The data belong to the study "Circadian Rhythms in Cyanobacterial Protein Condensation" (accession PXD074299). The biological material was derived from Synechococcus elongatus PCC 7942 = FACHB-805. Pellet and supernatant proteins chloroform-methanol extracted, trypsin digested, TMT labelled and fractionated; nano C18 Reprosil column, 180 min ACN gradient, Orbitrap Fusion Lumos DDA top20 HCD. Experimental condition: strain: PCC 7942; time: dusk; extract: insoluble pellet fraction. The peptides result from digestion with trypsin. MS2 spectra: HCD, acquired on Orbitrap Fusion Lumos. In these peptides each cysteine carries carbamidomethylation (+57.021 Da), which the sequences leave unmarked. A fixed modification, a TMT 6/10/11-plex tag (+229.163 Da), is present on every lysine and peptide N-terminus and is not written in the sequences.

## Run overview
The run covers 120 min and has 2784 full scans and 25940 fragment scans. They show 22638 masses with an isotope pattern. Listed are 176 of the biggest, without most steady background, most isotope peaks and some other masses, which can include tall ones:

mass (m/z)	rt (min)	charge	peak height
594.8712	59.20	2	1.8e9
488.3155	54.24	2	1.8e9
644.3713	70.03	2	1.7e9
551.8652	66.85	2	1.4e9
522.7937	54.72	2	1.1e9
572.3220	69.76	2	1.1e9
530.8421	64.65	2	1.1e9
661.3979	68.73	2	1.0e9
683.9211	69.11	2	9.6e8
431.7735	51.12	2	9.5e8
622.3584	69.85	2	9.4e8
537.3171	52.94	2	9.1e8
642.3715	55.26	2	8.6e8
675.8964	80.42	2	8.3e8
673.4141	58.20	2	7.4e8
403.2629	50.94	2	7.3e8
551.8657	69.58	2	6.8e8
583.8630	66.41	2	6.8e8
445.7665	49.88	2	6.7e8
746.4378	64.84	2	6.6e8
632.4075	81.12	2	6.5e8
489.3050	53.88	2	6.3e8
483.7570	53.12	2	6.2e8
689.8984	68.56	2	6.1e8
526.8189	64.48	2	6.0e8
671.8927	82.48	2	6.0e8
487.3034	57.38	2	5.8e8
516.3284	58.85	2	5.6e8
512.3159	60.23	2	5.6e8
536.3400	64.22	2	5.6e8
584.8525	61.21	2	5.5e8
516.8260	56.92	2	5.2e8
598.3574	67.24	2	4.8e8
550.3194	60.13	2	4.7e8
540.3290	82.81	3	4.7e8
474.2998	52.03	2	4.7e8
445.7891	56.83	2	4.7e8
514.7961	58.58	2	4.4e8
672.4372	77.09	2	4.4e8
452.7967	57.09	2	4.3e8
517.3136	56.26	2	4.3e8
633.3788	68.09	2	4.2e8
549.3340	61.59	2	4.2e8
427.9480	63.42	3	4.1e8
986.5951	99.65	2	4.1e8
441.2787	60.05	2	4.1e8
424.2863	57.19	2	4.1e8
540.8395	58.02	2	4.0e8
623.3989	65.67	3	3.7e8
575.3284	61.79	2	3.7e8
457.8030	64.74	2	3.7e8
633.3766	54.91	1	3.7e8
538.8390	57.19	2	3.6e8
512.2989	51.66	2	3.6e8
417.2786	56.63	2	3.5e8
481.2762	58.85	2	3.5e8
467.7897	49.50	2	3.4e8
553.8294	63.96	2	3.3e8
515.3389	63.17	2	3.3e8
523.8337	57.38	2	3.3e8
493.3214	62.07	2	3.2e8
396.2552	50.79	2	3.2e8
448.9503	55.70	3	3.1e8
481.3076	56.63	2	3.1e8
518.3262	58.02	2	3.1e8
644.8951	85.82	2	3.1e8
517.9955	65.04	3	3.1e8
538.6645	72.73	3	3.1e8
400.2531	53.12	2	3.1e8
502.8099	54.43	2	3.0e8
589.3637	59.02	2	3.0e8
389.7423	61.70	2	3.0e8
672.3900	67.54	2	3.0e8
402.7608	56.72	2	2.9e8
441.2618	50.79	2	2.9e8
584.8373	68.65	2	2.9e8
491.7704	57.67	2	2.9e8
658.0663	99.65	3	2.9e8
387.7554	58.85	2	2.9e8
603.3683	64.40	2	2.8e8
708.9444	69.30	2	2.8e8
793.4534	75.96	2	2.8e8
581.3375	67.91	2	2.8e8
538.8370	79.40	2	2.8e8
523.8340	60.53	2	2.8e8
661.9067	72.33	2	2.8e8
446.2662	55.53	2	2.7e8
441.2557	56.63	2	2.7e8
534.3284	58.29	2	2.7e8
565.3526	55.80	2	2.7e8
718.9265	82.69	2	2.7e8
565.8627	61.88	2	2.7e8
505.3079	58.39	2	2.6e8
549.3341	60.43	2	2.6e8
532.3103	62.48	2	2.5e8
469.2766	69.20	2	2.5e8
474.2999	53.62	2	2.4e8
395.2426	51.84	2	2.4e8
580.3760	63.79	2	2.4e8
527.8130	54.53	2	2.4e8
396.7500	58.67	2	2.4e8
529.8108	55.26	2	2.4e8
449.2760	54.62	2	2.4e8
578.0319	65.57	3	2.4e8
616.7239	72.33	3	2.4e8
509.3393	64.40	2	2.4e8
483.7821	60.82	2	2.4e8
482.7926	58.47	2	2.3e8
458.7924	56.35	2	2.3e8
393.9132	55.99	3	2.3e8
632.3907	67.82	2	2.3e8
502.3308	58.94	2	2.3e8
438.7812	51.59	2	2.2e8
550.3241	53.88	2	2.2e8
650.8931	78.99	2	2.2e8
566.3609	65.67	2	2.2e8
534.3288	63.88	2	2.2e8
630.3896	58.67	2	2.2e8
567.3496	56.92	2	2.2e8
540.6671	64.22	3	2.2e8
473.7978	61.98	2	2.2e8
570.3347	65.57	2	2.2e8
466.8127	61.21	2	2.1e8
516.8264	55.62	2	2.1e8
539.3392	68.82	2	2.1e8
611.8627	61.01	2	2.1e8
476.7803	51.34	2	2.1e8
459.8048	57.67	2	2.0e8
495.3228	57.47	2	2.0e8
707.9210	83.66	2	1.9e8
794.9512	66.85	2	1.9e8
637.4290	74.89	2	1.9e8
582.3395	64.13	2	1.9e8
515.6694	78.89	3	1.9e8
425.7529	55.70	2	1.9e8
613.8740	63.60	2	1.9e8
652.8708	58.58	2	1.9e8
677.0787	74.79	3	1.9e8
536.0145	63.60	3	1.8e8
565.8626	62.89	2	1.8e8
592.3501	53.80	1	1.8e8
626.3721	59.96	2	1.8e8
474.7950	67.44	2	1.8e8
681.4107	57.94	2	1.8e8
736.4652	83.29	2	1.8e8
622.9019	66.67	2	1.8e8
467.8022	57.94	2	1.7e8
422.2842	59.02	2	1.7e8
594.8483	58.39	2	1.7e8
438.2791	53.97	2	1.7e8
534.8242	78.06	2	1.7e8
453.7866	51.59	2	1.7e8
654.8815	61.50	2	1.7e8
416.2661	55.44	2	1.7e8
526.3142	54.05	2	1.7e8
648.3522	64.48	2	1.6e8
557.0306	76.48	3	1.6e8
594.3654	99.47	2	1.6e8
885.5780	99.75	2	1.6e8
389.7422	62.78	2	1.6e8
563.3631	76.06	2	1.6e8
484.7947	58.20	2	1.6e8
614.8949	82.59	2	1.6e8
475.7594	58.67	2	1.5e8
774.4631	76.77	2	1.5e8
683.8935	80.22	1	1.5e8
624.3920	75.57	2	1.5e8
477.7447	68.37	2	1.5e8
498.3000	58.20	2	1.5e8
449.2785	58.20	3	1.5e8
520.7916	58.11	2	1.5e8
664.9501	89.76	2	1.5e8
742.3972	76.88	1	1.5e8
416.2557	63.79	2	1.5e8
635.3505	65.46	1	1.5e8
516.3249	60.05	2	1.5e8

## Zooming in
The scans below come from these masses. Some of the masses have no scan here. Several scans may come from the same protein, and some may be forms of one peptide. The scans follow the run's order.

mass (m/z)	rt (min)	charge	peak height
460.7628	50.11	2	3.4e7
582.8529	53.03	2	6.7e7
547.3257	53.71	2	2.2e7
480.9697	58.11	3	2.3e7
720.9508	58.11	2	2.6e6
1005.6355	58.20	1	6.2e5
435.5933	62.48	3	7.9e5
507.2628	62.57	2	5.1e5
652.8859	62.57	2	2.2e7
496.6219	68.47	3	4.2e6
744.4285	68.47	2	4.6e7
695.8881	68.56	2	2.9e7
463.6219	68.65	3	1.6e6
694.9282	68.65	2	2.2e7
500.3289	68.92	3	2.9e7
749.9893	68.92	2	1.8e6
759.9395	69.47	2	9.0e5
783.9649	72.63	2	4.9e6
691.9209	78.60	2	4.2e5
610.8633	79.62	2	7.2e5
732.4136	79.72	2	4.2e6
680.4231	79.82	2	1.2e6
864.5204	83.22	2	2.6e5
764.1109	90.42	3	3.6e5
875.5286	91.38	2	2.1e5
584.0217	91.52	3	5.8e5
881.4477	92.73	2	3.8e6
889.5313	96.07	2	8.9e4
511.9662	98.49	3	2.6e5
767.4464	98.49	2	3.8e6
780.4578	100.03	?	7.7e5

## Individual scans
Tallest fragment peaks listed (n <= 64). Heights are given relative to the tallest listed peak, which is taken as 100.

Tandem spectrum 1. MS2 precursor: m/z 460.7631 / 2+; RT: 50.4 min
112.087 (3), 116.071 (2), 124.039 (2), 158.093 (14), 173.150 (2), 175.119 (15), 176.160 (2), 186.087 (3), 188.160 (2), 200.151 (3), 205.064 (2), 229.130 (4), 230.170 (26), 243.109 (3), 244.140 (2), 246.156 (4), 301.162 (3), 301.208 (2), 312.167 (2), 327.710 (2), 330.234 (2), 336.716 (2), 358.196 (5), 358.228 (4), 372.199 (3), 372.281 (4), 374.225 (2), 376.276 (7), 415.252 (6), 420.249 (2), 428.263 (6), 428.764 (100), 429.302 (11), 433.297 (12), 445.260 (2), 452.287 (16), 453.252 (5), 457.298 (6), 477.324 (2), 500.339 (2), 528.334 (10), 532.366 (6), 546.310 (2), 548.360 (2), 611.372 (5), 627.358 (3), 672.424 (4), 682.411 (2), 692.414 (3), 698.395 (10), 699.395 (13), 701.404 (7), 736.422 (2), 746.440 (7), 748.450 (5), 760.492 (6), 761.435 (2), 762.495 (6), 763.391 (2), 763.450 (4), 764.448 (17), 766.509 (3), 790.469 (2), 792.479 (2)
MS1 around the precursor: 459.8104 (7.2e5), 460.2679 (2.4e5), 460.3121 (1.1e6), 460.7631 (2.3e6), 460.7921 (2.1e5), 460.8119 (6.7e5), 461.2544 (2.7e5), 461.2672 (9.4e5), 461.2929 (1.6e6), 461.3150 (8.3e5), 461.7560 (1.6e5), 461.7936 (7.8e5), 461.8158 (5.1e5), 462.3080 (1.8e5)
Putative peptide: GAVAM(+15.99)AR
ID confidence: 0.99
Peak labels: parent-CH4SO++ 428.764; whole tag 230.170; y1+ 175.119; y1-NH3+ 158.093; a3+ 429.302; b4+ 528.334; b3+ 457.298; b5-CH4SO+ 611.372; y2-NH3+ 229.130; b2+ 358.228; y2+ 246.156; imm R-NH3 112.087; b6-CH4SO+ 682.411; a2+ 330.234; a4+ 500.339

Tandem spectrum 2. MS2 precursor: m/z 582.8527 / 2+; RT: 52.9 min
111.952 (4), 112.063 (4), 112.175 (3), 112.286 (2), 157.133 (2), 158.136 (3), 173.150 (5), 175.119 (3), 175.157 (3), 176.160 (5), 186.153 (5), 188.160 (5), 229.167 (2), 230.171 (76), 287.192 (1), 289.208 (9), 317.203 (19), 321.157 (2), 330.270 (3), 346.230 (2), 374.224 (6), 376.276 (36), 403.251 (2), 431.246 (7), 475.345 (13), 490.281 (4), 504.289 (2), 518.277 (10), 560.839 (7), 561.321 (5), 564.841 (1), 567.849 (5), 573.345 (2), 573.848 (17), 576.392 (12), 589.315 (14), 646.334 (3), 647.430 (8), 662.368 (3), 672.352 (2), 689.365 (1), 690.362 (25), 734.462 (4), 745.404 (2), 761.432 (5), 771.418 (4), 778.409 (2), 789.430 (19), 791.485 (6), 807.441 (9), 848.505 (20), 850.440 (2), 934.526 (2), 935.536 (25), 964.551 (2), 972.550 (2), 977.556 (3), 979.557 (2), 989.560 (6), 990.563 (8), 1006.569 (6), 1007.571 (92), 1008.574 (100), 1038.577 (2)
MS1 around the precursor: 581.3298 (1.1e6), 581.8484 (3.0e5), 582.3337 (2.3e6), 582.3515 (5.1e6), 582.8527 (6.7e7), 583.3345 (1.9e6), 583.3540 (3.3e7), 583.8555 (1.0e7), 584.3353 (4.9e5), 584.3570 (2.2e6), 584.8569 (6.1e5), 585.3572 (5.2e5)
Putative peptide: SGGSATVK
ID confidence: 0.99
Peak labels: whole tag 230.171; y1+ 376.276; b6+ 690.362; y7+ 848.505; b1+ 317.203; b7+ 789.430; parent-H2O++ 573.848; b5+ 589.315; y2+ 475.345; y3+ 576.392; b4+ 518.277; a1+ 289.208; y4+ 647.430; b3+ 431.246; b2+ 374.224; y6+ 791.485; a7+ 761.432; a5+ 561.321; y5+ 734.462; a4+ 490.281; b7-H2O+ 771.418; a6+ 662.368; b6-H2O+ 672.352; a2+ 346.230; a3+ 403.251

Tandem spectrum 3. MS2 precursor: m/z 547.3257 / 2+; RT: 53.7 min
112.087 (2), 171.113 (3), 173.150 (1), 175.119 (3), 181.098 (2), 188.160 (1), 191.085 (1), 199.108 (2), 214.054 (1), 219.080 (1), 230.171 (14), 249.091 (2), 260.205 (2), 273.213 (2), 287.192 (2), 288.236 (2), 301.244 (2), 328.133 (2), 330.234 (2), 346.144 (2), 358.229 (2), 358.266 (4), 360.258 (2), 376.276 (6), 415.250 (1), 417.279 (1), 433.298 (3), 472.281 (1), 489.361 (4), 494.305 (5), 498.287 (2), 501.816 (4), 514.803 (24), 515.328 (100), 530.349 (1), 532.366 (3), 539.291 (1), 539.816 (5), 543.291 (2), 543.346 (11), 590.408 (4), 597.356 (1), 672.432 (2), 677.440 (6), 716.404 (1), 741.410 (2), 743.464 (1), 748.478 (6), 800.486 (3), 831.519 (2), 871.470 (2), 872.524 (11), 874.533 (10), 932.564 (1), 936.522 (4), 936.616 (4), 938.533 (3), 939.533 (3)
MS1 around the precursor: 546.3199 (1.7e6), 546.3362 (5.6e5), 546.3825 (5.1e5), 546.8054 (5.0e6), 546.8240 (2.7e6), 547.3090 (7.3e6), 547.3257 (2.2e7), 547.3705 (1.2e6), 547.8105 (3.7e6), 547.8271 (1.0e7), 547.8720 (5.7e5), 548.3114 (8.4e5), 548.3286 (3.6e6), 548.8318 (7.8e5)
Putative peptide: GAGM(+15.99)VGK
ID confidence: 0.99
Peak labels: parent-CH4SO++ 515.328; whole tag 230.171; y1+ 376.276; y1-H2O+ 358.266; y2+ 433.298; y3+ 532.366; b2+ 358.229; a2+ 330.234; b1+ 287.192; y5-CH4SO+ 672.432; b4-CH4SO+ 498.287; y6-CH4SO+ 743.464; b5-CH4SO+ 597.356; b3+ 415.250

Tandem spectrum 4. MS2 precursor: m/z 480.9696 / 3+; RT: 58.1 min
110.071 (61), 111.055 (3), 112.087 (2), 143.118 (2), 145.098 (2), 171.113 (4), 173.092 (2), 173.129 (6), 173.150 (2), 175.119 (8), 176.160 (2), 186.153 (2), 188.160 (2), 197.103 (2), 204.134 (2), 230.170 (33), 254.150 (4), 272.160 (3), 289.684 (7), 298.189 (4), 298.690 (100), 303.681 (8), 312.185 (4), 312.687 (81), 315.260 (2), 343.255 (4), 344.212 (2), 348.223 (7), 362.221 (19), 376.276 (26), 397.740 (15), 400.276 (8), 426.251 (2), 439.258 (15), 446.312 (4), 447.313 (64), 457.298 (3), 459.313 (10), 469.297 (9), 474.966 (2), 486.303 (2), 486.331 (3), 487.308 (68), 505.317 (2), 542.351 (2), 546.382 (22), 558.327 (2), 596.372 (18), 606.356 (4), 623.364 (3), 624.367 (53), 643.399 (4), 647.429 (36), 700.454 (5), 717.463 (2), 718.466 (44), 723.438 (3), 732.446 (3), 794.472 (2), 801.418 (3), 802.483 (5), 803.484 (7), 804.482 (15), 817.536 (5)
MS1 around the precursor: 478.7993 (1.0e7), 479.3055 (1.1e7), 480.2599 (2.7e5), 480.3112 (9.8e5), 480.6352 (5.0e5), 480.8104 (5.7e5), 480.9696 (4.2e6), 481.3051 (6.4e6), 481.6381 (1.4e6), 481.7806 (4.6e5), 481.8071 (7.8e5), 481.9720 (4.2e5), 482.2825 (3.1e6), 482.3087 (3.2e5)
Putative peptide: IGSHVATVAK
ID confidence: 0.99
Peak labels: b4++ 312.687; b3+ 487.308; y2+ 447.313; imm H 110.071; b4+ 624.367; y5+ 718.466; y4+ 647.429; whole tag 230.170; y1+ 376.276; y3+ 546.382; b5++ 362.221; a4+ 596.372; b7-H2O++ 439.258; b6++ 397.740; a3+ 459.313; b3-H2O+ 469.297; b2+ 400.276; b4-H2O++ 303.681; y5-H2O+ 700.454; y6+ 817.536; b4-H2O+ 606.356; b1+ 343.255; internal VAT-H2O 254.150; internal VA 171.113; internal VAT 272.160; b5+ 723.438; a1+ 315.260; internal AT 173.092; parent-H2O+++ 474.966; internal VA-CO 143.118; internal AT-CO 145.098; b6+ 794.472

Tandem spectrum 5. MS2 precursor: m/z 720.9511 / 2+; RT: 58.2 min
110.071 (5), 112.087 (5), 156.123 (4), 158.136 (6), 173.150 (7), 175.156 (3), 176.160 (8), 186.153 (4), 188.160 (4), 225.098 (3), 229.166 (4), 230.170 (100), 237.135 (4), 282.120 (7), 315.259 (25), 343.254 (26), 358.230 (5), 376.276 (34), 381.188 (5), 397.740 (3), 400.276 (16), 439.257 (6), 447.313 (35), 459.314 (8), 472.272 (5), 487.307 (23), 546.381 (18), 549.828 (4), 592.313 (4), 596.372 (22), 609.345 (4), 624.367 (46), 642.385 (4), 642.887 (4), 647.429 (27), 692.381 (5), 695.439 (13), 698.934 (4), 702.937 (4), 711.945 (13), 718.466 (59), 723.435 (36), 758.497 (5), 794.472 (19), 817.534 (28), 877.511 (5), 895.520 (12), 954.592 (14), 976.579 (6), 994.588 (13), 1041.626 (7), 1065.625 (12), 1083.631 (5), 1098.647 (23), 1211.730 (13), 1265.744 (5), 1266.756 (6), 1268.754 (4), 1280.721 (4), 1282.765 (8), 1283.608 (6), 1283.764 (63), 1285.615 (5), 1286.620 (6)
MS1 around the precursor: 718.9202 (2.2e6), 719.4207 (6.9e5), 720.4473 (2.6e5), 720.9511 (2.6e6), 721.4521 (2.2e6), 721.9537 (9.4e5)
Same neutral mass as scan 4, at another charge and at about the same time. Shared peaks include scan 4's b6+, b6++, y1+, y2+, y3+, y4+, y5+ and y6+.
Putative peptide: IGSHVATVAK
ID confidence: 0.99
Peak labels: whole tag 230.170; y5+ 718.466; b4+ 624.367; b5+ 723.435; y2+ 447.313; y1+ 376.276; y6+ 817.534; y4+ 647.429; b1+ 343.254; a1+ 315.259; b3+ 487.307; y9+ 1098.647; a4+ 596.372; b6+ 794.472; y3+ 546.381; b2+ 400.276; y7+ 954.592; parent-H2O++ 711.945; b8+ 994.588; a5+ 695.439; b7+ 895.520; b9+ 1065.625; a3+ 459.314; internal GSH 282.120; y8+ 1041.626; b7-H2O++ 439.257; b8-H2O+ 976.579; b7-H2O+ 877.511; imm H 110.071; internal GSHV 381.188; internal HV 237.135; y9++ 549.828; b6++ 397.740; internal SH 225.098

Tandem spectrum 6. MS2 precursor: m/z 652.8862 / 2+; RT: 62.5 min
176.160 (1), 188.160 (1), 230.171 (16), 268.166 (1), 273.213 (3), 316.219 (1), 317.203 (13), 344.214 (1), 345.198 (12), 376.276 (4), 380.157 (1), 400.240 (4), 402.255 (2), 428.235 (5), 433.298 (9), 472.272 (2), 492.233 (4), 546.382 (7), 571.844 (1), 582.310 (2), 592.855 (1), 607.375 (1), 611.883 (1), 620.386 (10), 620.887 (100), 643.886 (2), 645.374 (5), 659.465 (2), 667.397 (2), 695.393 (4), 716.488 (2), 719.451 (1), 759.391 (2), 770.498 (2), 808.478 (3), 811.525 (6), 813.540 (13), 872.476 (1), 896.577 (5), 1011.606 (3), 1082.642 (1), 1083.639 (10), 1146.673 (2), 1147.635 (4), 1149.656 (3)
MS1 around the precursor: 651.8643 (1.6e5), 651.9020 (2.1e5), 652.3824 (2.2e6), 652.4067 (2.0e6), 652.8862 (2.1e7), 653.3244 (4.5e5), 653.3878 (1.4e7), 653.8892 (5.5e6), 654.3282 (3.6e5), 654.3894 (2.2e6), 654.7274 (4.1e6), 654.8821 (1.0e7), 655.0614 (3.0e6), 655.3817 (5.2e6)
Putative peptide: DM(+15.99)PGIIGK
ID confidence: 0.99
Peak labels: parent-CH4SO++ 620.887; whole tag 230.171; a1+ 317.203; y6+ 813.540; b1+ 345.198; y2+ 433.298; y3+ 546.382; b2-CH4SO+ 428.235; y7-CH4SO+ 896.577; b5-CH4SO+ 695.393; b2+ 492.233; y1+ 376.276; b6-CH4SO+ 808.478; y5+ 716.488; b5+ 759.391; parent-H2O++ 643.886; b4-CH4SO+ 582.310; y4+ 659.465; b6+ 872.476; internal PGI 268.166

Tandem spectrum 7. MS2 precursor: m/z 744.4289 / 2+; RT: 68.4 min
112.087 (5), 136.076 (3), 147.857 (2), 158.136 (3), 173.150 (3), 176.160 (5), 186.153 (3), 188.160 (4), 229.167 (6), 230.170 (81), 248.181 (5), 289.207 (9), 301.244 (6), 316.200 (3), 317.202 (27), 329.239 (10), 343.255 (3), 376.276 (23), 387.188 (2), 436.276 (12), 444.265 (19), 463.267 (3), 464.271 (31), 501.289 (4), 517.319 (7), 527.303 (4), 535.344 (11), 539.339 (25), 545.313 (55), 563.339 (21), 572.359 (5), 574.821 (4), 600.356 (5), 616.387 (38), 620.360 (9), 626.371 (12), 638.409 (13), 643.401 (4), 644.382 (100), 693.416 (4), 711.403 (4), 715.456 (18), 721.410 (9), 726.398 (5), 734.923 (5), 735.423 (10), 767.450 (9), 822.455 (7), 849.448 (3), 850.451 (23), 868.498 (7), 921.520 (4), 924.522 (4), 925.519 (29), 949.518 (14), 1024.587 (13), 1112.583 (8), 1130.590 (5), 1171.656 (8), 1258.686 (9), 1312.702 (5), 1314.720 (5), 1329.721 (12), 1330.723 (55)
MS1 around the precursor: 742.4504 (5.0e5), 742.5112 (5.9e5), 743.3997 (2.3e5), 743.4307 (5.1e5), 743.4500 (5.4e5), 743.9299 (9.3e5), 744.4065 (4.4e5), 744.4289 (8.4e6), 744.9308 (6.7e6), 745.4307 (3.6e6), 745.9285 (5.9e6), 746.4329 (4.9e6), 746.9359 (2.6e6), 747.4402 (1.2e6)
Putative peptide: SFVGTEVYK
ID confidence: 0.99
Peak labels: whole tag 230.170; b2+ 464.271; y6+ 925.519; b1+ 317.202; y2+ 539.339; b6+ 850.451; y1+ 376.276; b3+ 563.339; b7+ 949.518; y7+ 1024.587; y3+ 638.409; a2+ 436.276; a3+ 535.344; parent-H2O++ 735.423; b5+ 721.410; b4+ 620.360; y4+ 767.450; a1+ 289.207; y8+ 1171.656; b8+ 1112.583; a6+ 822.455; y5+ 868.498; a7+ 921.520; a5+ 693.416; y6++ 463.267; imm Y 136.076; internal VGTE 387.188

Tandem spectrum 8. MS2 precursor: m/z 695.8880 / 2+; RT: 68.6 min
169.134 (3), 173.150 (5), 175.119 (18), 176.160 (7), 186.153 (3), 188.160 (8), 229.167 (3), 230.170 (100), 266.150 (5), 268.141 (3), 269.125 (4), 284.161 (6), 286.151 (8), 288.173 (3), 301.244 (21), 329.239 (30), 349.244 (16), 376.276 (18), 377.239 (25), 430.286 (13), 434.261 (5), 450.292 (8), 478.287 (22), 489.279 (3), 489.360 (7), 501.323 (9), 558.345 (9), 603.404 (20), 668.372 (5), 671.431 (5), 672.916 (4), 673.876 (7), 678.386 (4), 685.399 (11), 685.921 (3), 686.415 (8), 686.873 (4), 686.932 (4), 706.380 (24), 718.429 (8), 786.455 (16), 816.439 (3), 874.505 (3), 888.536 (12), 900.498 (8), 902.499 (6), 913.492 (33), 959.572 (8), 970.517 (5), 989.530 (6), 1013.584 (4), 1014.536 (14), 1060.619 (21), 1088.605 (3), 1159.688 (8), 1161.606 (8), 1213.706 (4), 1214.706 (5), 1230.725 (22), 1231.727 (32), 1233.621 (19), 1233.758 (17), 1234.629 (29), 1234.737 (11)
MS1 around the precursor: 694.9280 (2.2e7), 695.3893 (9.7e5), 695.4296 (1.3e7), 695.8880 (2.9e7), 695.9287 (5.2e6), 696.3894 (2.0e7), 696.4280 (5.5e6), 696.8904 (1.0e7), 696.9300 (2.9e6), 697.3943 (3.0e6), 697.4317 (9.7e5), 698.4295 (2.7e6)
Putative peptide: FTPMPVSVQR
ID confidence: 0.99
Peak labels: whole tag 230.170; y8+ 913.492; b1+ 377.239; b4+ 706.380; b2+ 478.287; y1+ 175.119; a1+ 349.244; y9+ 1014.536; y6+ 685.399; y2-NH3+ 286.151; a2+ 450.292; b6+ 902.499; b7+ 989.530; internal PVS 284.161; y6-NH3+ 668.372; internal PVS-H2O 266.150; a4+ 678.386; y4+ 489.279; a6+ 874.505; y7+ 816.439; b8+ 1088.605
Probable co-eluting peptide: VTAGLDNLK (2+, m/z 694.93): y1+ 376.276; b2+ 430.286; y2+ 489.360; b3+ 501.323; b4+ 558.345; y3+ 603.404; b5+ 671.431; y4+ 718.429; b6+ 786.455; y6+ 888.536; b7+ 900.498; y7+ 959.572; b8+ 1013.584; y8+ 1060.619

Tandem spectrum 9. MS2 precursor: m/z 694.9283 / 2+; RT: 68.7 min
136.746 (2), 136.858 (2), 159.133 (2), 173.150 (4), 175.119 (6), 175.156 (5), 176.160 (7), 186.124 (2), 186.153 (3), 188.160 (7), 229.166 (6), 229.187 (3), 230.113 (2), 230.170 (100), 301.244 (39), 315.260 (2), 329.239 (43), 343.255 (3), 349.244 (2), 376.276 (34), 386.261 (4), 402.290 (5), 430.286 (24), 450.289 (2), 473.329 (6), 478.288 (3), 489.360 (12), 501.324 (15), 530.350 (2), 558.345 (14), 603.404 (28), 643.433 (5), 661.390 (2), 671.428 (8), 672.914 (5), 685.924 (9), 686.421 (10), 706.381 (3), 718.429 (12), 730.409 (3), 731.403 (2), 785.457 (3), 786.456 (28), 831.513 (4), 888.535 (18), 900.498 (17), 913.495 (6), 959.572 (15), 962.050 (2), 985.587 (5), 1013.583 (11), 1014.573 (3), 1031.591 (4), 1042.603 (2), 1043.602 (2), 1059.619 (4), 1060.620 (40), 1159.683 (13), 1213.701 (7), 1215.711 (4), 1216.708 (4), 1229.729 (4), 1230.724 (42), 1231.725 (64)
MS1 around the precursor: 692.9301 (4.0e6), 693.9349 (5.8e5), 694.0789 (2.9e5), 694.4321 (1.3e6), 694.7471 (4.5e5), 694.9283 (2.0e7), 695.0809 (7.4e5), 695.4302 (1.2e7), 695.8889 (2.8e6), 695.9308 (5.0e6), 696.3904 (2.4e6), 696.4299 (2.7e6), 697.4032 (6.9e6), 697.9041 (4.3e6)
Putative peptide: VTAGLDNLK
ID confidence: 0.99
Peak labels: whole tag 230.170; b1+ 329.239; y8+ 1060.620; a1+ 301.244; y1+ 376.276; y3+ 603.404; b6+ 786.456; b2+ 430.286; y6+ 888.535; b7+ 900.498; b3+ 501.324; y7+ 959.572; b4+ 558.345; y4+ 718.429; y2+ 489.360; b8+ 1013.583; parent-NH3++ 686.421; parent-H2O++ 685.924; b5+ 671.428; a3+ 473.329; a2+ 402.290; a5+ 643.433; a8+ 985.587; y5+ 831.513; b8+ isotope 1014.573; y8-NH3+ 1043.602; internal TAG 230.113; y8-H2O+ 1042.603; a4+ 530.350

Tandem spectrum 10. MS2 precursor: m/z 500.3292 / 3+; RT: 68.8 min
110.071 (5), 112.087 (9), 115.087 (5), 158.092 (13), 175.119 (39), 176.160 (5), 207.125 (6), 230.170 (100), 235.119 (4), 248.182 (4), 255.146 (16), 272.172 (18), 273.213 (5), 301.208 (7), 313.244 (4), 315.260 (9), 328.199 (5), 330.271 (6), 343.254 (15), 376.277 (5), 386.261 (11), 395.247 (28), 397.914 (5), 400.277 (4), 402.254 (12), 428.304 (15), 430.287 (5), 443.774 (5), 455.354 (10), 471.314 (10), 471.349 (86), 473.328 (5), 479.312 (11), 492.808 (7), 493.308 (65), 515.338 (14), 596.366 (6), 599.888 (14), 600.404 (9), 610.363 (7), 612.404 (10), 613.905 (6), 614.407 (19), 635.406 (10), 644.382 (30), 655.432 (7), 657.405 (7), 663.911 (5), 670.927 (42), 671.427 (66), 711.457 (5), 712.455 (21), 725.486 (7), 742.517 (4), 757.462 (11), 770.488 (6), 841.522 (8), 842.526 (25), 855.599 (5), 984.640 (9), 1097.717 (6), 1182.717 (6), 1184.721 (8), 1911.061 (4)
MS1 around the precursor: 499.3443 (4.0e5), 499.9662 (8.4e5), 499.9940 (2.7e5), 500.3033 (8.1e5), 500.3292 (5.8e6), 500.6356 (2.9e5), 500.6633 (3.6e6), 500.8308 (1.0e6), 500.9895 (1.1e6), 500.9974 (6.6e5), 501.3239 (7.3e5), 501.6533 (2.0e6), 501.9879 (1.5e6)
Putative peptide: ATIELLKPR
ID confidence: 0.99
Peak labels: whole tag 230.170; y1+ 175.119; b4+ 644.382; b7++ 614.407; y2+ 272.172; y2-NH3+ 255.146; y5++ 428.304; b3+ 515.338; y8++ 599.888; y1-NH3+ 158.092; b2+ 402.254; b5+ 757.462; y3-NH3+ 612.404; y6+ 984.640; imm R-NH3 112.087; b1+ 301.208; y4-NH3+ 725.486; y7+ 1097.717; a1+ 273.213; y5+ 855.599; y4+ 742.517

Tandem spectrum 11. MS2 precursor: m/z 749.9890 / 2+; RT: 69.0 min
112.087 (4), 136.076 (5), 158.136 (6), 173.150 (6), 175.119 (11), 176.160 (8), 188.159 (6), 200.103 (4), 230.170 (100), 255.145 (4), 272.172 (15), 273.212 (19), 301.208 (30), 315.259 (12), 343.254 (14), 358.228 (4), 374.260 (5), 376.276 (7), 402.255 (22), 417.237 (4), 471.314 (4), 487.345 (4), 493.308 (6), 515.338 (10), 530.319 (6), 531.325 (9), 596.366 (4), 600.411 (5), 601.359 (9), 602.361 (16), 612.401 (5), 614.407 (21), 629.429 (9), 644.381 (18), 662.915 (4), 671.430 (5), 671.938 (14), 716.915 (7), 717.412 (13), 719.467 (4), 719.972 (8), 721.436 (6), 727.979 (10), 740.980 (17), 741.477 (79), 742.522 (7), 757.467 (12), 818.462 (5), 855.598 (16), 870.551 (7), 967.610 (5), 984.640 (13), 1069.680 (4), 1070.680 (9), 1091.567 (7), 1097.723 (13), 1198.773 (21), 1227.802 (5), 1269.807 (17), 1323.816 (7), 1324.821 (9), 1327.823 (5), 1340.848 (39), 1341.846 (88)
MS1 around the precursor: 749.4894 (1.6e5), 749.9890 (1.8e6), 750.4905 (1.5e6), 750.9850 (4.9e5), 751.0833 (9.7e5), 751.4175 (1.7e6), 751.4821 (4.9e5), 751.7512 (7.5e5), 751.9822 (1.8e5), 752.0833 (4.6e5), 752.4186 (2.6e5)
The same neutral mass as scan 10, at another charge and at about the same time. Recurring here: scan 10's b4+, b5+, b7++, y1+, y2+, y5+, y6+ and y7+.
Putative peptide: ATIELLKPR
ID confidence: 0.99
Peak labels: whole tag 230.170; parent-NH3++ 741.477; b1+ 301.208; b2+ 402.255; y8+ 1198.773; b7++ 614.407; a1+ 273.212; b4+ 644.381; parent-H2O++ 740.980; y5+ 855.598; y2+ 272.172; y6+ 984.640; y7+ 1097.723; b5+ 757.467; y1+ 175.119; b3+ 515.338; y3+ 629.429; b6+ 870.551; a2+ 374.260; b7+ 1227.802; y6-NH3+ 967.610; y3-NH3+ 612.401; imm R-NH3 112.087; y2-NH3+ 255.145; a3+ 487.345

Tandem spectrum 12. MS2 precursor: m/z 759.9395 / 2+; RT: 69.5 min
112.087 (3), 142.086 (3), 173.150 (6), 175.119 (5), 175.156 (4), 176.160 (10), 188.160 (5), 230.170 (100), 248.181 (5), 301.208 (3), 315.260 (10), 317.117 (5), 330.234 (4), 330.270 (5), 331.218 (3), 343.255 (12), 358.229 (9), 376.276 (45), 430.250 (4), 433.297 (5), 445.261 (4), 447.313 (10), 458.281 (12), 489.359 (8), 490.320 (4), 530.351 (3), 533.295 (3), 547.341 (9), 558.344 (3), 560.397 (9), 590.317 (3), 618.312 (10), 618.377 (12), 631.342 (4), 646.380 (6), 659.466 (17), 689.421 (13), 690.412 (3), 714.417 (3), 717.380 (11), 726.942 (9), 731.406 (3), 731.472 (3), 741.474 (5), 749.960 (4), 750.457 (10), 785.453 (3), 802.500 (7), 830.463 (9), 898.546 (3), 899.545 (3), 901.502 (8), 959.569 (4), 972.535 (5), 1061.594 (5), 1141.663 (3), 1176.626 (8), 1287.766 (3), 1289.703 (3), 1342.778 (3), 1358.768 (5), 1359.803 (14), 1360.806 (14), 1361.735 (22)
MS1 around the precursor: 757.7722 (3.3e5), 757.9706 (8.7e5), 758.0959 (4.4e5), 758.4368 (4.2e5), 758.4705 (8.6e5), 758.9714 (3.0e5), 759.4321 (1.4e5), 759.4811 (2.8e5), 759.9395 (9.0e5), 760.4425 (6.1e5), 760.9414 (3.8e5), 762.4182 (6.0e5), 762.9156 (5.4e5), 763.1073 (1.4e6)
Putative peptide: IDCVIAAGGGK
ID confidence: 0.99
Peak labels: whole tag 230.170; y1+ 376.276; y6+ 689.421; b2+ 458.281; y5+ 618.377; b1+ 343.255; b4+ 717.380; b3+ 618.312; a1+ 315.260; y4+ 547.341; b5+ 830.463; b6+ 901.502; y10+ 1176.626; y7+ 802.500; y2+ 433.297; b7+ 972.535; y9+ 1061.594; y3+ 490.320; a3+ 590.317; y6+ isotope 690.412

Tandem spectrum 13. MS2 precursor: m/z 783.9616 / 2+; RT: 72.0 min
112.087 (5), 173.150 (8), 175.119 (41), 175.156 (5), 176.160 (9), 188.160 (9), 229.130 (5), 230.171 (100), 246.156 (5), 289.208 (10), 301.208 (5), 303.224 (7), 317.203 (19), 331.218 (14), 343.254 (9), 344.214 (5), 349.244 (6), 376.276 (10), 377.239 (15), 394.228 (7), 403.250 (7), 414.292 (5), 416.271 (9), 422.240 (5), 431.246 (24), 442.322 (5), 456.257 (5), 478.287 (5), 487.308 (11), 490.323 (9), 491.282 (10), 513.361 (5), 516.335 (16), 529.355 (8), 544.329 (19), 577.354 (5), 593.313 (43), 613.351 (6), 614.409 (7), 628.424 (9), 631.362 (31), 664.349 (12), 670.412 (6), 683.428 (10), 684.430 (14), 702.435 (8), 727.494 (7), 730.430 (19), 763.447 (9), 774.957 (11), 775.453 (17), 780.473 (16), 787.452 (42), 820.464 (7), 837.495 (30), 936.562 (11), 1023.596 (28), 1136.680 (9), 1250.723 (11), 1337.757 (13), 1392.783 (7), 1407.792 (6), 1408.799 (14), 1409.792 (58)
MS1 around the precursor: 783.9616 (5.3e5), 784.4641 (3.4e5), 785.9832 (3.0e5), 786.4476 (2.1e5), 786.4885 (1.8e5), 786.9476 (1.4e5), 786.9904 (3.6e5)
Putative peptide: SNLSVGPPLNLAR
ID confidence: 0.99
Peak labels: whole tag 230.171; b6+ 787.452; y1+ 175.119; b4+ 631.362; y8+ 837.495; y10+ 1023.596; b2+ 431.246; b3+ 544.329; b1+ 317.203; b5+ 730.430; parent-NH3++ 775.453; y7+ 780.473; a3+ 516.335; y9+ 936.562; parent-H2O++ 774.957; y12+ 1250.723; a1+ 289.208; y7-NH3+ 763.447; y11+ 1136.680; a5+ 702.435; a2+ 403.250; y8-NH3+ 820.464; b4-H2O+ 613.351; imm R-NH3 112.087; internal PPLN 422.240; y2+ 246.156; y2-NH3+ 229.130; y4-NH3+ 456.257

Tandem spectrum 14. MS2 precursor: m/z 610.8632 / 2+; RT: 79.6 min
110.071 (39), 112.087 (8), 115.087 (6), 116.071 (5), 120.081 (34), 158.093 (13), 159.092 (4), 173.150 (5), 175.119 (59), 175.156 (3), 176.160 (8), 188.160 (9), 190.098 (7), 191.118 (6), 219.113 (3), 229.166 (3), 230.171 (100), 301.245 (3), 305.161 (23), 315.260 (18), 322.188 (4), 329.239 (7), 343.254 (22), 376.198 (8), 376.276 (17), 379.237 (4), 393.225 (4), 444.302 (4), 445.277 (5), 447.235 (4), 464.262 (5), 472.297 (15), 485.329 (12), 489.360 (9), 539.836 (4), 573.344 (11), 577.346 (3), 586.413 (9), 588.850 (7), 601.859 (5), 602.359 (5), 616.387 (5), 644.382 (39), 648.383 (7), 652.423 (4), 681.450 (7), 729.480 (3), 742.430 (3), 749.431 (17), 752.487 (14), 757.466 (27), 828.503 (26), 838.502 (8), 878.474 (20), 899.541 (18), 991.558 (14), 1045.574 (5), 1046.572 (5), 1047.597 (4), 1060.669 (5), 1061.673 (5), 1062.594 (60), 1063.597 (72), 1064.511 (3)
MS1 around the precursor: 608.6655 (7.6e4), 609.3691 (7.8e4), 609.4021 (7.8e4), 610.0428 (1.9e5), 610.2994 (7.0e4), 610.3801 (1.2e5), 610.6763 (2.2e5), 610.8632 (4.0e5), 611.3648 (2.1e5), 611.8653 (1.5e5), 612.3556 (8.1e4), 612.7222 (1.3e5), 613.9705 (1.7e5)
Putative peptide: LETAIAAFR
ID confidence: 0.99
Peak labels: whole tag 230.171; y1+ 175.119; b4+ 644.382; imm F 120.081; b5+ 757.466; b6+ 828.503; y2-NH3+ 305.161; b1+ 343.254; y8+ 878.474; a1+ 315.260; b7+ 899.541; y7+ 749.431; b2+ 472.297; y1-NH3+ 158.093; b3+ 573.344; imm R-NH3 112.087; y3-NH3+ 376.198; y6+ 648.383; internal AF-CO 191.118; parent-H2O++ isotope 602.359; y4+ 464.262; a4+ 616.387; parent-H2O++ 601.859; y2+ 322.188; y3+ 393.225; y4-NH3+ 447.235; a2+ 444.302; y5+ 577.346; a5+ 729.480; internal AF 219.113
Probable co-eluting peptide: LAAPVAHVWYLK (3+, m/z 609.37): y1+ 376.276; b3+ 485.329; y2+ 489.360; y3+ 652.423; b5+ 681.450; b6+ 752.487; y4+ 838.502

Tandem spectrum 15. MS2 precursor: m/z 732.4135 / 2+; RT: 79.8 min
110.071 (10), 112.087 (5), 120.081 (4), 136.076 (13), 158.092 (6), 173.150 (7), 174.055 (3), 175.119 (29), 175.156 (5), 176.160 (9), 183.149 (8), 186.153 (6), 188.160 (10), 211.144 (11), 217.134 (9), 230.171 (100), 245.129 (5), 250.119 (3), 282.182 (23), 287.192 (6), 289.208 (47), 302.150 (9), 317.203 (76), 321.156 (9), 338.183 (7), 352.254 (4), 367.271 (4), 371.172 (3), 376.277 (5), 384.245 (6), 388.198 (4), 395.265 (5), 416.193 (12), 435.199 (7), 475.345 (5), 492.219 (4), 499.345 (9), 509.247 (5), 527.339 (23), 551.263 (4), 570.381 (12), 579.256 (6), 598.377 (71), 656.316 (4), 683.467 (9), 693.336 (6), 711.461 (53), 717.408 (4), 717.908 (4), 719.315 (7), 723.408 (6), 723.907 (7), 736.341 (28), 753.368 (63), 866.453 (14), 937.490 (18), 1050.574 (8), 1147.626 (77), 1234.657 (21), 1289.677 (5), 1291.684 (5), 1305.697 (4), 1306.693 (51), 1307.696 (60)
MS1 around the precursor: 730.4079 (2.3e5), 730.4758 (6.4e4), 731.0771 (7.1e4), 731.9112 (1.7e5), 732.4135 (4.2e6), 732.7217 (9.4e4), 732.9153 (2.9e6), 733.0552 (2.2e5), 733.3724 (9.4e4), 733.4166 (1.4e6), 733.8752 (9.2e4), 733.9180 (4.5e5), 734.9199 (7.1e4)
Putative peptide: SPLAIPFGNYR
ID confidence: 0.99
Peak labels: whole tag 230.171; y10+ 1147.626; b1+ 317.203; b4+ 598.377; y6+ 753.368; b5+ 711.461; a1+ 289.208; y1+ 175.119; y6-NH3+ 736.341; internal PLA 282.182; b3+ 527.339; y8+ 937.490; y7+ 866.453; imm Y 136.076; internal PFGN 416.193; a4+ 570.381; internal PL 211.144; a5+ 683.467; a3+ 499.345; internal PF-CO 217.134; y2-NH3+ 321.156; internal PFG 302.150; y9+ 1050.574; internal PL-CO 183.149; y2+ 338.183; y3-NH3+ 435.199; parent-NH3++ 723.907; parent-H2O++ 723.408; y1-NH3+ 158.092; internal PFGNY 579.256; y4+ 509.247; internal PLAI 395.265; internal PF 245.129; imm R-NH3 112.087; y4-NH3+ 492.219; imm F 120.081; y5+ 656.316

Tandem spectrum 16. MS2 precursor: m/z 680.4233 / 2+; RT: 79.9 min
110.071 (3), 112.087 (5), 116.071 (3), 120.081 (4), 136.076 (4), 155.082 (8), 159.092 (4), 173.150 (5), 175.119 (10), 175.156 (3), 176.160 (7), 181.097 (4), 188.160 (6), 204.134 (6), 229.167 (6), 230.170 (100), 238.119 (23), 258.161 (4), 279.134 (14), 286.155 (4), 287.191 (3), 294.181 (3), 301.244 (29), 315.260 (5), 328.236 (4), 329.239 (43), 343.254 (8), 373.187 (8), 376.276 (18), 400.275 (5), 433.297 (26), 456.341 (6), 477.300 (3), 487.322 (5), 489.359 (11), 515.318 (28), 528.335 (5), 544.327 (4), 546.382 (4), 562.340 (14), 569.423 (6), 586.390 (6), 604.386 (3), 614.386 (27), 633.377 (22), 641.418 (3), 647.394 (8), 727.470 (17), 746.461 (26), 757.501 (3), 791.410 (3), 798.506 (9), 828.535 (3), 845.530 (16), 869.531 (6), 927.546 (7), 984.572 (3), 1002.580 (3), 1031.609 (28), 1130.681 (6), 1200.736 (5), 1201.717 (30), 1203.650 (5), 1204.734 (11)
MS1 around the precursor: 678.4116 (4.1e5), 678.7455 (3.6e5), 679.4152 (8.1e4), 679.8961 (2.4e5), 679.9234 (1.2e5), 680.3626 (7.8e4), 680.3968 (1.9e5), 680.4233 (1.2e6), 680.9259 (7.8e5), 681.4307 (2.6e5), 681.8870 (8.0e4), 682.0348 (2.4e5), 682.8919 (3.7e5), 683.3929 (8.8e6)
Putative peptide: VWVLAEGK
ID confidence: 0.99
Peak labels: whole tag 230.170; b1+ 329.239; a1+ 301.244; y7+ 1031.609; b2+ 515.318; b3+ 614.386; y5+ 746.461; y2+ 433.297; y4+ 633.377; y1+ 376.276; b4+ 727.470; y6+ 845.530; y3+ 562.340; b5+ 798.506; b6+ 927.546; a3+ 586.390; a2+ 487.322; internal WV 286.155; internal WV-CO 258.161; imm W 159.092; y3-H2O+ 544.327; b7+ 984.572

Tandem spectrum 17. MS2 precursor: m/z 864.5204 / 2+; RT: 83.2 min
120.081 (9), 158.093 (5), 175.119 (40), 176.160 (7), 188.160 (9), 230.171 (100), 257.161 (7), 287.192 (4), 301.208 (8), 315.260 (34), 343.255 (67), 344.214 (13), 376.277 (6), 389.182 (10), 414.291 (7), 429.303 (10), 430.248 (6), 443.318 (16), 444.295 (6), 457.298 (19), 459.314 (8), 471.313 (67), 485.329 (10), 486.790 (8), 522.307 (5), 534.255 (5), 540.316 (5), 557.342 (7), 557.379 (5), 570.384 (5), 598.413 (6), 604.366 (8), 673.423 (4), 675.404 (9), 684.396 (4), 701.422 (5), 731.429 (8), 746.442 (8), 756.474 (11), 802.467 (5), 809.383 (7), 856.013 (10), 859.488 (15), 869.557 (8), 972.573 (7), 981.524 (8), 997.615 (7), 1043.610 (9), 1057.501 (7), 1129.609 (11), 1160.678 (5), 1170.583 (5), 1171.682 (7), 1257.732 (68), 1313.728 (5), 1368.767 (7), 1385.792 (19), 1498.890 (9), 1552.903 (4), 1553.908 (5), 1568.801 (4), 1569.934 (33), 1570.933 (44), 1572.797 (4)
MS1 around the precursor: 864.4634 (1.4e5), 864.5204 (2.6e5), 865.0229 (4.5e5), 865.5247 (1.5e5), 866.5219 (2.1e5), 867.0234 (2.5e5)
Putative peptide: LQPYQLAQLGLVR
ID confidence: 0.99
Peak labels: whole tag 230.171; y11+ 1257.732; b2+ 471.313; b1+ 343.255; y1+ 175.119; a1+ 315.260; y12+ 1385.792; a2+ 443.318; b5+ 859.488; y7+ 756.474; parent-NH3++ 856.013; internal QPY 389.182; b7+ 1043.610; y8+ 869.557; b4+ 731.429; b6+ 972.573; y9+ 997.615; y12-NH3+ 1368.767; y2-NH3+ 257.161; y4+ 444.295; y10+ 1160.678; y5+ 557.379; y1-NH3+ 158.093
Probable co-eluting peptide: GSCFQFTLPLATR (2+, m/z 863.96): b3+ 534.255; y5+ 557.342; b5+ 809.383; b7+ 1057.501; b8+ 1170.583

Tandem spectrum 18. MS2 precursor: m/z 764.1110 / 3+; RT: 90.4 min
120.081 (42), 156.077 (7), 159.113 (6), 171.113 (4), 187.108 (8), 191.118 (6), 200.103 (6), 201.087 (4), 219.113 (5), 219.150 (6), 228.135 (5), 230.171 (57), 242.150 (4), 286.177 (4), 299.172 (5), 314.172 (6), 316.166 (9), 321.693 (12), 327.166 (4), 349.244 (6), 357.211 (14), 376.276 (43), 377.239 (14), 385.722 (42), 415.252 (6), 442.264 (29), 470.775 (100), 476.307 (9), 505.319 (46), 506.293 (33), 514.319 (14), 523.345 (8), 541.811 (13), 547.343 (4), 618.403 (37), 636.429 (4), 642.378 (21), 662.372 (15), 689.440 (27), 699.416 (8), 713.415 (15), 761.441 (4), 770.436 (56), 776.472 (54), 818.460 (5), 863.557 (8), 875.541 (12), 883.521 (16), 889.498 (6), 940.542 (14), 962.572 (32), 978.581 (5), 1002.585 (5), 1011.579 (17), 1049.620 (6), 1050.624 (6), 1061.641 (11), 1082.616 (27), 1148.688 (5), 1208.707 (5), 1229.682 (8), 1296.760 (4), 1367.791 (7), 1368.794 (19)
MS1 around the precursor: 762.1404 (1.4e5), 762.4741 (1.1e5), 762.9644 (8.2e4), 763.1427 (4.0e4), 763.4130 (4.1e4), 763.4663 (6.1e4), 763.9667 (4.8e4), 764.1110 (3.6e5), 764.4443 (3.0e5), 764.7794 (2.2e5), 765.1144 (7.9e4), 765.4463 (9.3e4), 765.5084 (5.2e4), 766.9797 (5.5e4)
Putative peptide: NAVQAGLGAAFVSVSAIEK
ID confidence: 0.99
Peak labels: whole tag 230.171; b6+ 770.436; y5+ 776.472; y2+ 505.319; y1+ 376.276; imm F 120.081; y3+ 618.403; y7+ 962.572; b10+ 1082.616; y4+ 689.440; b4+ 642.378; b9+ 1011.579; b7+ 883.521; b5+ 713.415; b8+ 940.542; b3+ 514.319; y6+ 875.541; y8+ 1061.641; b11+ 1229.682; internal VS 187.108; b2+ 415.252; internal QA 200.103; internal VS-CO 159.113; internal AIE 314.172; internal AF-CO 191.118; internal AVQ 299.172; internal VQ 228.135; y9+ 1208.707; internal AF 219.113; internal VSV 286.177; internal AV 171.113; internal AGL 242.150
Probable co-eluting peptide: FVADVGAIFK (2+, m/z 762.96): b2+ 476.307; y2+ 523.345; b3+ 547.343; y3+ 636.429; b4+ 662.372; b5+ 761.441; b6+ 818.460; y6+ 863.557; b7+ 889.498; y7+ 978.581; b8+ 1002.585; y8+ 1049.620; y9+ 1148.688

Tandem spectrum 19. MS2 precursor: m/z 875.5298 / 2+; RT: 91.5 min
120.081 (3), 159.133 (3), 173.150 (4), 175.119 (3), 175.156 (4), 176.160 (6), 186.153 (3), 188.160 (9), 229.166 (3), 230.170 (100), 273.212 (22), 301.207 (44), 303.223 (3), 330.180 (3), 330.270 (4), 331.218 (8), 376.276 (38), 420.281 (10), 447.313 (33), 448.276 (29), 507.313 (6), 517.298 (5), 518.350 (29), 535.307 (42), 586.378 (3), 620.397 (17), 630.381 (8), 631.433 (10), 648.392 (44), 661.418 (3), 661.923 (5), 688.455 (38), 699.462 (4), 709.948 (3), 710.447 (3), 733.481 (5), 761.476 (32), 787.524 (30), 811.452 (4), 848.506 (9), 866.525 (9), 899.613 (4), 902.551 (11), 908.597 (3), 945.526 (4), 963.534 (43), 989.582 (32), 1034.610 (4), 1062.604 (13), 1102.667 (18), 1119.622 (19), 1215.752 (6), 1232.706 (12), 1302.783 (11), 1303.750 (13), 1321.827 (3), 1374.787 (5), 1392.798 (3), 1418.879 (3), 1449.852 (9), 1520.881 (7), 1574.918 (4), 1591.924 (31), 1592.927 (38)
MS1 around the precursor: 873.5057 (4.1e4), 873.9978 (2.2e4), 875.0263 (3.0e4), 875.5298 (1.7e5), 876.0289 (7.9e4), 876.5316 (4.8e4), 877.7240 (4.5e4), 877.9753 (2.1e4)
Putative peptide: AFSLLSDVGLAAK
ID confidence: 0.99
Peak labels: whole tag 230.170; b4+ 648.392; b1+ 301.207; b7+ 963.534; b3+ 535.307; y1+ 376.276; y5+ 688.455; y2+ 447.313; y8+ 989.582; b5+ 761.476; y6+ 787.524; y3+ 518.350; b2+ 448.276; a1+ 273.212; b9+ 1119.622; y9+ 1102.667; a4+ 620.397; b8+ 1062.604; b11+ 1303.750; b10+ 1232.706; y11+ 1302.783; y7+ 902.551; a2+ 420.281; y4+ 631.433; parent-H2O++ 866.525; b6+ 848.506; y12+ 1449.852; b4-H2O+ 630.381; y10+ 1215.752; a3+ 507.313; b3-H2O+ 517.298; a5+ 733.481; b12+ 1374.787; a8+ 1034.610; b7-H2O+ 945.526; imm F 120.081

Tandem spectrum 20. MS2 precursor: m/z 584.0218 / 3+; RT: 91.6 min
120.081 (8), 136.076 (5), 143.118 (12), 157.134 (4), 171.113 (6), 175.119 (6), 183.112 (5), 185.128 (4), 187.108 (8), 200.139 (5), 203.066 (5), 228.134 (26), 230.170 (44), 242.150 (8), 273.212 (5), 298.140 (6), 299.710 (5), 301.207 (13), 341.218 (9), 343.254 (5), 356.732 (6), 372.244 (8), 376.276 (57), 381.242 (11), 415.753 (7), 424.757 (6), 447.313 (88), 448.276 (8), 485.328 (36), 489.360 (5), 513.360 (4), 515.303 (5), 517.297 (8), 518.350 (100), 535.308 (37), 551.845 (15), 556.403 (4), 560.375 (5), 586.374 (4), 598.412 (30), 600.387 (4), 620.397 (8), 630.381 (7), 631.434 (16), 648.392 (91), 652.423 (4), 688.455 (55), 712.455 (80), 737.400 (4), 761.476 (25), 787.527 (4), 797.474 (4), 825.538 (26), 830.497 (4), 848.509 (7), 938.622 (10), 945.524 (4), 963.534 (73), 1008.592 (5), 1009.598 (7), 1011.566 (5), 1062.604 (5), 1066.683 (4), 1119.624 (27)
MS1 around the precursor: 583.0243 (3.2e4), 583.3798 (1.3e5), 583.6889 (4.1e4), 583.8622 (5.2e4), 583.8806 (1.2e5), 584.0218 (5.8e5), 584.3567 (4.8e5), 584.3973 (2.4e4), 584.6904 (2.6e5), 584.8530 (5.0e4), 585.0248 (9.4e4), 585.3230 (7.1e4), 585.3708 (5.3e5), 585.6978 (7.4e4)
Same neutral mass as scan 19, at another charge and at about the same time. Shared peaks include that scan's b8+, b9+, y1+, y2+, y3+, y4+, y5+ and y6+.
Putative peptide: AFSLLSDVGLAAK
ID confidence: 0.99
Peak labels: y3+ 518.350; b4+ 648.392; y2+ 447.313; b7+ 963.534; y1+ 376.276; y5+ 688.455; whole tag 230.170; b3+ 535.308; b9+ 1119.624; b5+ 761.476; y4+ 631.434; b1+ 301.207; internal GL-CO 143.118; internal VGLA 341.218; a4+ 620.397; b2+ 448.276; b3-H2O+ 517.297; imm F 120.081; internal GLA 242.150; b4-H2O+ 630.381; b6+ 848.509; internal GL 171.113; a1+ 273.212; b8+ 1062.604; internal SD 203.066; y6+ 787.527; internal LA 185.128; b6-H2O+ 830.497; b7-H2O+ 945.524; internal LA-CO 157.134

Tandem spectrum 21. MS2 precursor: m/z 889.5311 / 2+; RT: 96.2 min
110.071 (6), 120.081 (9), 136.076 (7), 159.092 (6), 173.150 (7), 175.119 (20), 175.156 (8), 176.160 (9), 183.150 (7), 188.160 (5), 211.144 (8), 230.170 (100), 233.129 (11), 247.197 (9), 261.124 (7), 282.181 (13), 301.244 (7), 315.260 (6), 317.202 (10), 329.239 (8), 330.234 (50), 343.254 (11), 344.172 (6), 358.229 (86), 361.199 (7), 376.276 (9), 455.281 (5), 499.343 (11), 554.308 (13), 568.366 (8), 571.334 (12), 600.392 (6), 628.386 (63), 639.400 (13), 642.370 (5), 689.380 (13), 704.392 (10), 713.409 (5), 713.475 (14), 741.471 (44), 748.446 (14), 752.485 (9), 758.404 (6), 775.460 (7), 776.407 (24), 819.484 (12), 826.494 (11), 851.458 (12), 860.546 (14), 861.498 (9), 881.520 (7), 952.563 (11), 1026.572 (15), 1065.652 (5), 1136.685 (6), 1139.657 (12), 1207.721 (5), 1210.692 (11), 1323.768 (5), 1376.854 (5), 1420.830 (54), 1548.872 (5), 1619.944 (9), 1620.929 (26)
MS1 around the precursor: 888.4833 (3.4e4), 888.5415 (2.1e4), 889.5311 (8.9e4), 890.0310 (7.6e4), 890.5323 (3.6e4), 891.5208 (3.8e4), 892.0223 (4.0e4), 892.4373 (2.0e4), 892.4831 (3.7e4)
Putative peptide: QPLAIAELAAPLWR
ID confidence: 0.99
Peak labels: whole tag 230.170; b1+ 358.229; y13+ 1420.830; a1+ 330.234; y1+ 175.119; y9+ 1026.572; b4+ 639.400; y4-NH3+ 554.308; internal PLA 282.181; y4+ 571.334; y10+ 1139.657; y7+ 826.494; y11+ 1210.692; b7+ 952.563; b5+ 752.485; internal PL 211.144; b3+ 568.366; y2+ 361.199; internal PL-CO 183.150; y2-NH3+ 344.172; b9+ 1136.685; imm W 159.092; b8+ 1065.652; b10+ 1207.721; b2+ 455.281; y12+ 1323.768; y5+ 642.370; y6+ 713.409

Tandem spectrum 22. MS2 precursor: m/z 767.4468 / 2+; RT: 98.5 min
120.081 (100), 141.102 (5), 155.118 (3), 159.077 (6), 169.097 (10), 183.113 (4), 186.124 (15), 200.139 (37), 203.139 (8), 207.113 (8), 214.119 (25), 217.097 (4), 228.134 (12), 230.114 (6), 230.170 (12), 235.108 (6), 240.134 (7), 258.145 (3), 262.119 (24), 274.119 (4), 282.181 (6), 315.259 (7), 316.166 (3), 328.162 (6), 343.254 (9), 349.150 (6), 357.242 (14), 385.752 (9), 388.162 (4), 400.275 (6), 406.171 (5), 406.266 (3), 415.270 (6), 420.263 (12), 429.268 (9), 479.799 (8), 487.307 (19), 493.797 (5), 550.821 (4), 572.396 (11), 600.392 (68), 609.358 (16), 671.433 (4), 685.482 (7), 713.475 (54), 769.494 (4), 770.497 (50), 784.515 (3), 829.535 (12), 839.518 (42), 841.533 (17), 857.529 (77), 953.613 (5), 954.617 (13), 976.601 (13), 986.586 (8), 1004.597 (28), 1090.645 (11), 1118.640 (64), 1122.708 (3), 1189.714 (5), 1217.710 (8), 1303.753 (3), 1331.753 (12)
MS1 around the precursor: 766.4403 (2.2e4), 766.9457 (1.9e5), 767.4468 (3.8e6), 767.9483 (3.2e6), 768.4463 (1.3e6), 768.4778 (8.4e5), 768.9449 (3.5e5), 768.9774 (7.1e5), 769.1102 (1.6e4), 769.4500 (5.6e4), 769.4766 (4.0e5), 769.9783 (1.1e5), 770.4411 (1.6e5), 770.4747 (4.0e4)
Putative peptide: IGSLLGSFNVNIA
ID confidence: 0.99
Peak labels: imm F 120.081; b7+ 857.529; b4+ 600.392; b9+ 1118.640; b5+ 713.475; b6+ 770.497; b7-H2O+ 839.518; internal NI-CO 200.139; b8+ 1004.597; internal NV 214.119; internal FN 262.119; b3+ 487.307; internal NV-CO 186.124; a8+ 976.601; b11+ 1331.753; internal NI 228.134; a7+ 829.535; whole tag 230.170; a4+ 572.396; a9+ 1090.645; b1+ 343.254; b10+ 1217.710; y2+ 203.139; b8-H2O+ 986.586; internal SF-CO 207.113; a5+ 685.482; a1+ 315.259; internal GSL-H2O 240.134; internal SFN 349.150; internal NVN 328.162; internal SF 235.108; b2+ 400.275; internal GSFN 406.171; a10+ 1189.714; internal SF-H2O 217.097; internal GSL 258.145; a11+ 1303.753

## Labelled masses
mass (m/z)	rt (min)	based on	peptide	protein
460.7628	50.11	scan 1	GAVAM(+15.99)AR	Peptidyl-prolyl cis-trans isomerase (Q31QI4)
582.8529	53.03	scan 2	SGGSATVK	Synpcc7942_1638 (or a close relative)
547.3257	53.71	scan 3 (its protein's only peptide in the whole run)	GAGM(+15.99)VGK	petE (rests on one peptide)
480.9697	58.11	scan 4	IGSHVATVAK	D-3-phosphoglycerate dehydrogenase (Q31N38)
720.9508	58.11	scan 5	IGSHVATVAK	D-3-phosphoglycerate dehydrogenase (Q31N38)
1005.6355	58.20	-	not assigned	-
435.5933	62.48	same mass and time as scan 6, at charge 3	DM(+15.99)PGIIGK	D-3-phosphoglycerate dehydrogenase (Q31N38)
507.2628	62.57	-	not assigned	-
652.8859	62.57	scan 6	DM(+15.99)PGIIGK	D-3-phosphoglycerate dehydrogenase (Q31N38)
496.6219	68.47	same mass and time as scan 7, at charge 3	SFVGTEVYK	D-3-phosphoglycerate dehydrogenase (Q31N38)
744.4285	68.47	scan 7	SFVGTEVYK	D-3-phosphoglycerate dehydrogenase (Q31N38)
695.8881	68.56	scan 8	FTPMPVSVQR	Synpcc7942_1638 (or a close relative)
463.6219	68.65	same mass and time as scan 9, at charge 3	VTAGLDNLK	Peptidyl-prolyl cis-trans isomerase (Q31QI4)
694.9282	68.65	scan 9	VTAGLDNLK	Peptidyl-prolyl cis-trans isomerase (Q31QI4)
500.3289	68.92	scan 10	ATIELLKPR	Zn-dependent hydrolase (Q31R88)
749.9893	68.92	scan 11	ATIELLKPR	Zn-dependent hydrolase (Q31R88)
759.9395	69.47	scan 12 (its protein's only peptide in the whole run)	IDCVIAAGGGK	Glycerol dehydrogenase (Q31MN6) (rests on one peptide)
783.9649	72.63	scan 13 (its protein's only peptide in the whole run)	SNLSVGPPLNLAR	Proteasome-type protease (Q31PF4) (rests on one peptide)
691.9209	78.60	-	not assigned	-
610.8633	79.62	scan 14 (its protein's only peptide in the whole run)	LETAIAAFR	DUF4349 domain-containing protein (Q31KZ8) (rests on one peptide)
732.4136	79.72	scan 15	SPLAIPFGNYR	Gamma-glutamyltransferase. Threonine peptidase. MEROPS family T03 (Q31RV2)
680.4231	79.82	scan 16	VWVLAEGK	ATPase (Q31LZ6)
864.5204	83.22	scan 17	LQPYQLAQLGLVR	ATPase (Q31LZ6)
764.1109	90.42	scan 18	NAVQAGLGAAFVSVSAIEK	rbcR
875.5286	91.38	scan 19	AFSLLSDVGLAAK	ATPase (Q31LZ6)
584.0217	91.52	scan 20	AFSLLSDVGLAAK	ATPase (Q31LZ6)
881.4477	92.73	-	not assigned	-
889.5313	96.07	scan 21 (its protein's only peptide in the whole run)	QPLAIAELAAPLWR	Rad3-related DNA helicases-like (Q31QH8) (rests on one peptide)
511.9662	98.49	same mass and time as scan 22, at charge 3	IGSLLGSFNVNIA	D-3-phosphoglycerate dehydrogenase (Q31N38)
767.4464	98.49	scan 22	IGSLLGSFNVNIA	D-3-phosphoglycerate dehydrogenase (Q31N38)
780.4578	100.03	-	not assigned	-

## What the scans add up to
- Scans 1 and 9: 2 peptides of Peptidyl-prolyl cis-trans isomerase (Synpcc7942_0653, Q31QI4). These scans cover residues 175-181 and 233-241 of its 243 residues.
- Scans 2 and 8: 2 peptides of UPF0367 protein Synpcc7942_1638 (Synpcc7942_1638, Q31MQ1). These scans cover residues 10-19 and 72-79 of its 88 residues. Each could also come from a close relative.
- Scans 4, 5, 6, 7 and 22: 4 peptides of D-3-phosphoglycerate dehydrogenase (Synpcc7942_1501, Q31N38). These scans cover residues 148-156, 167-176 and 481-501 of its 546 residues.
- Scans 16, 17, 19 and 20: 3 peptides of ATPase (Synpcc7942_1893, Q31LZ6). These scans cover residues 74-86, 136-148 and 225-232 of its 258 residues.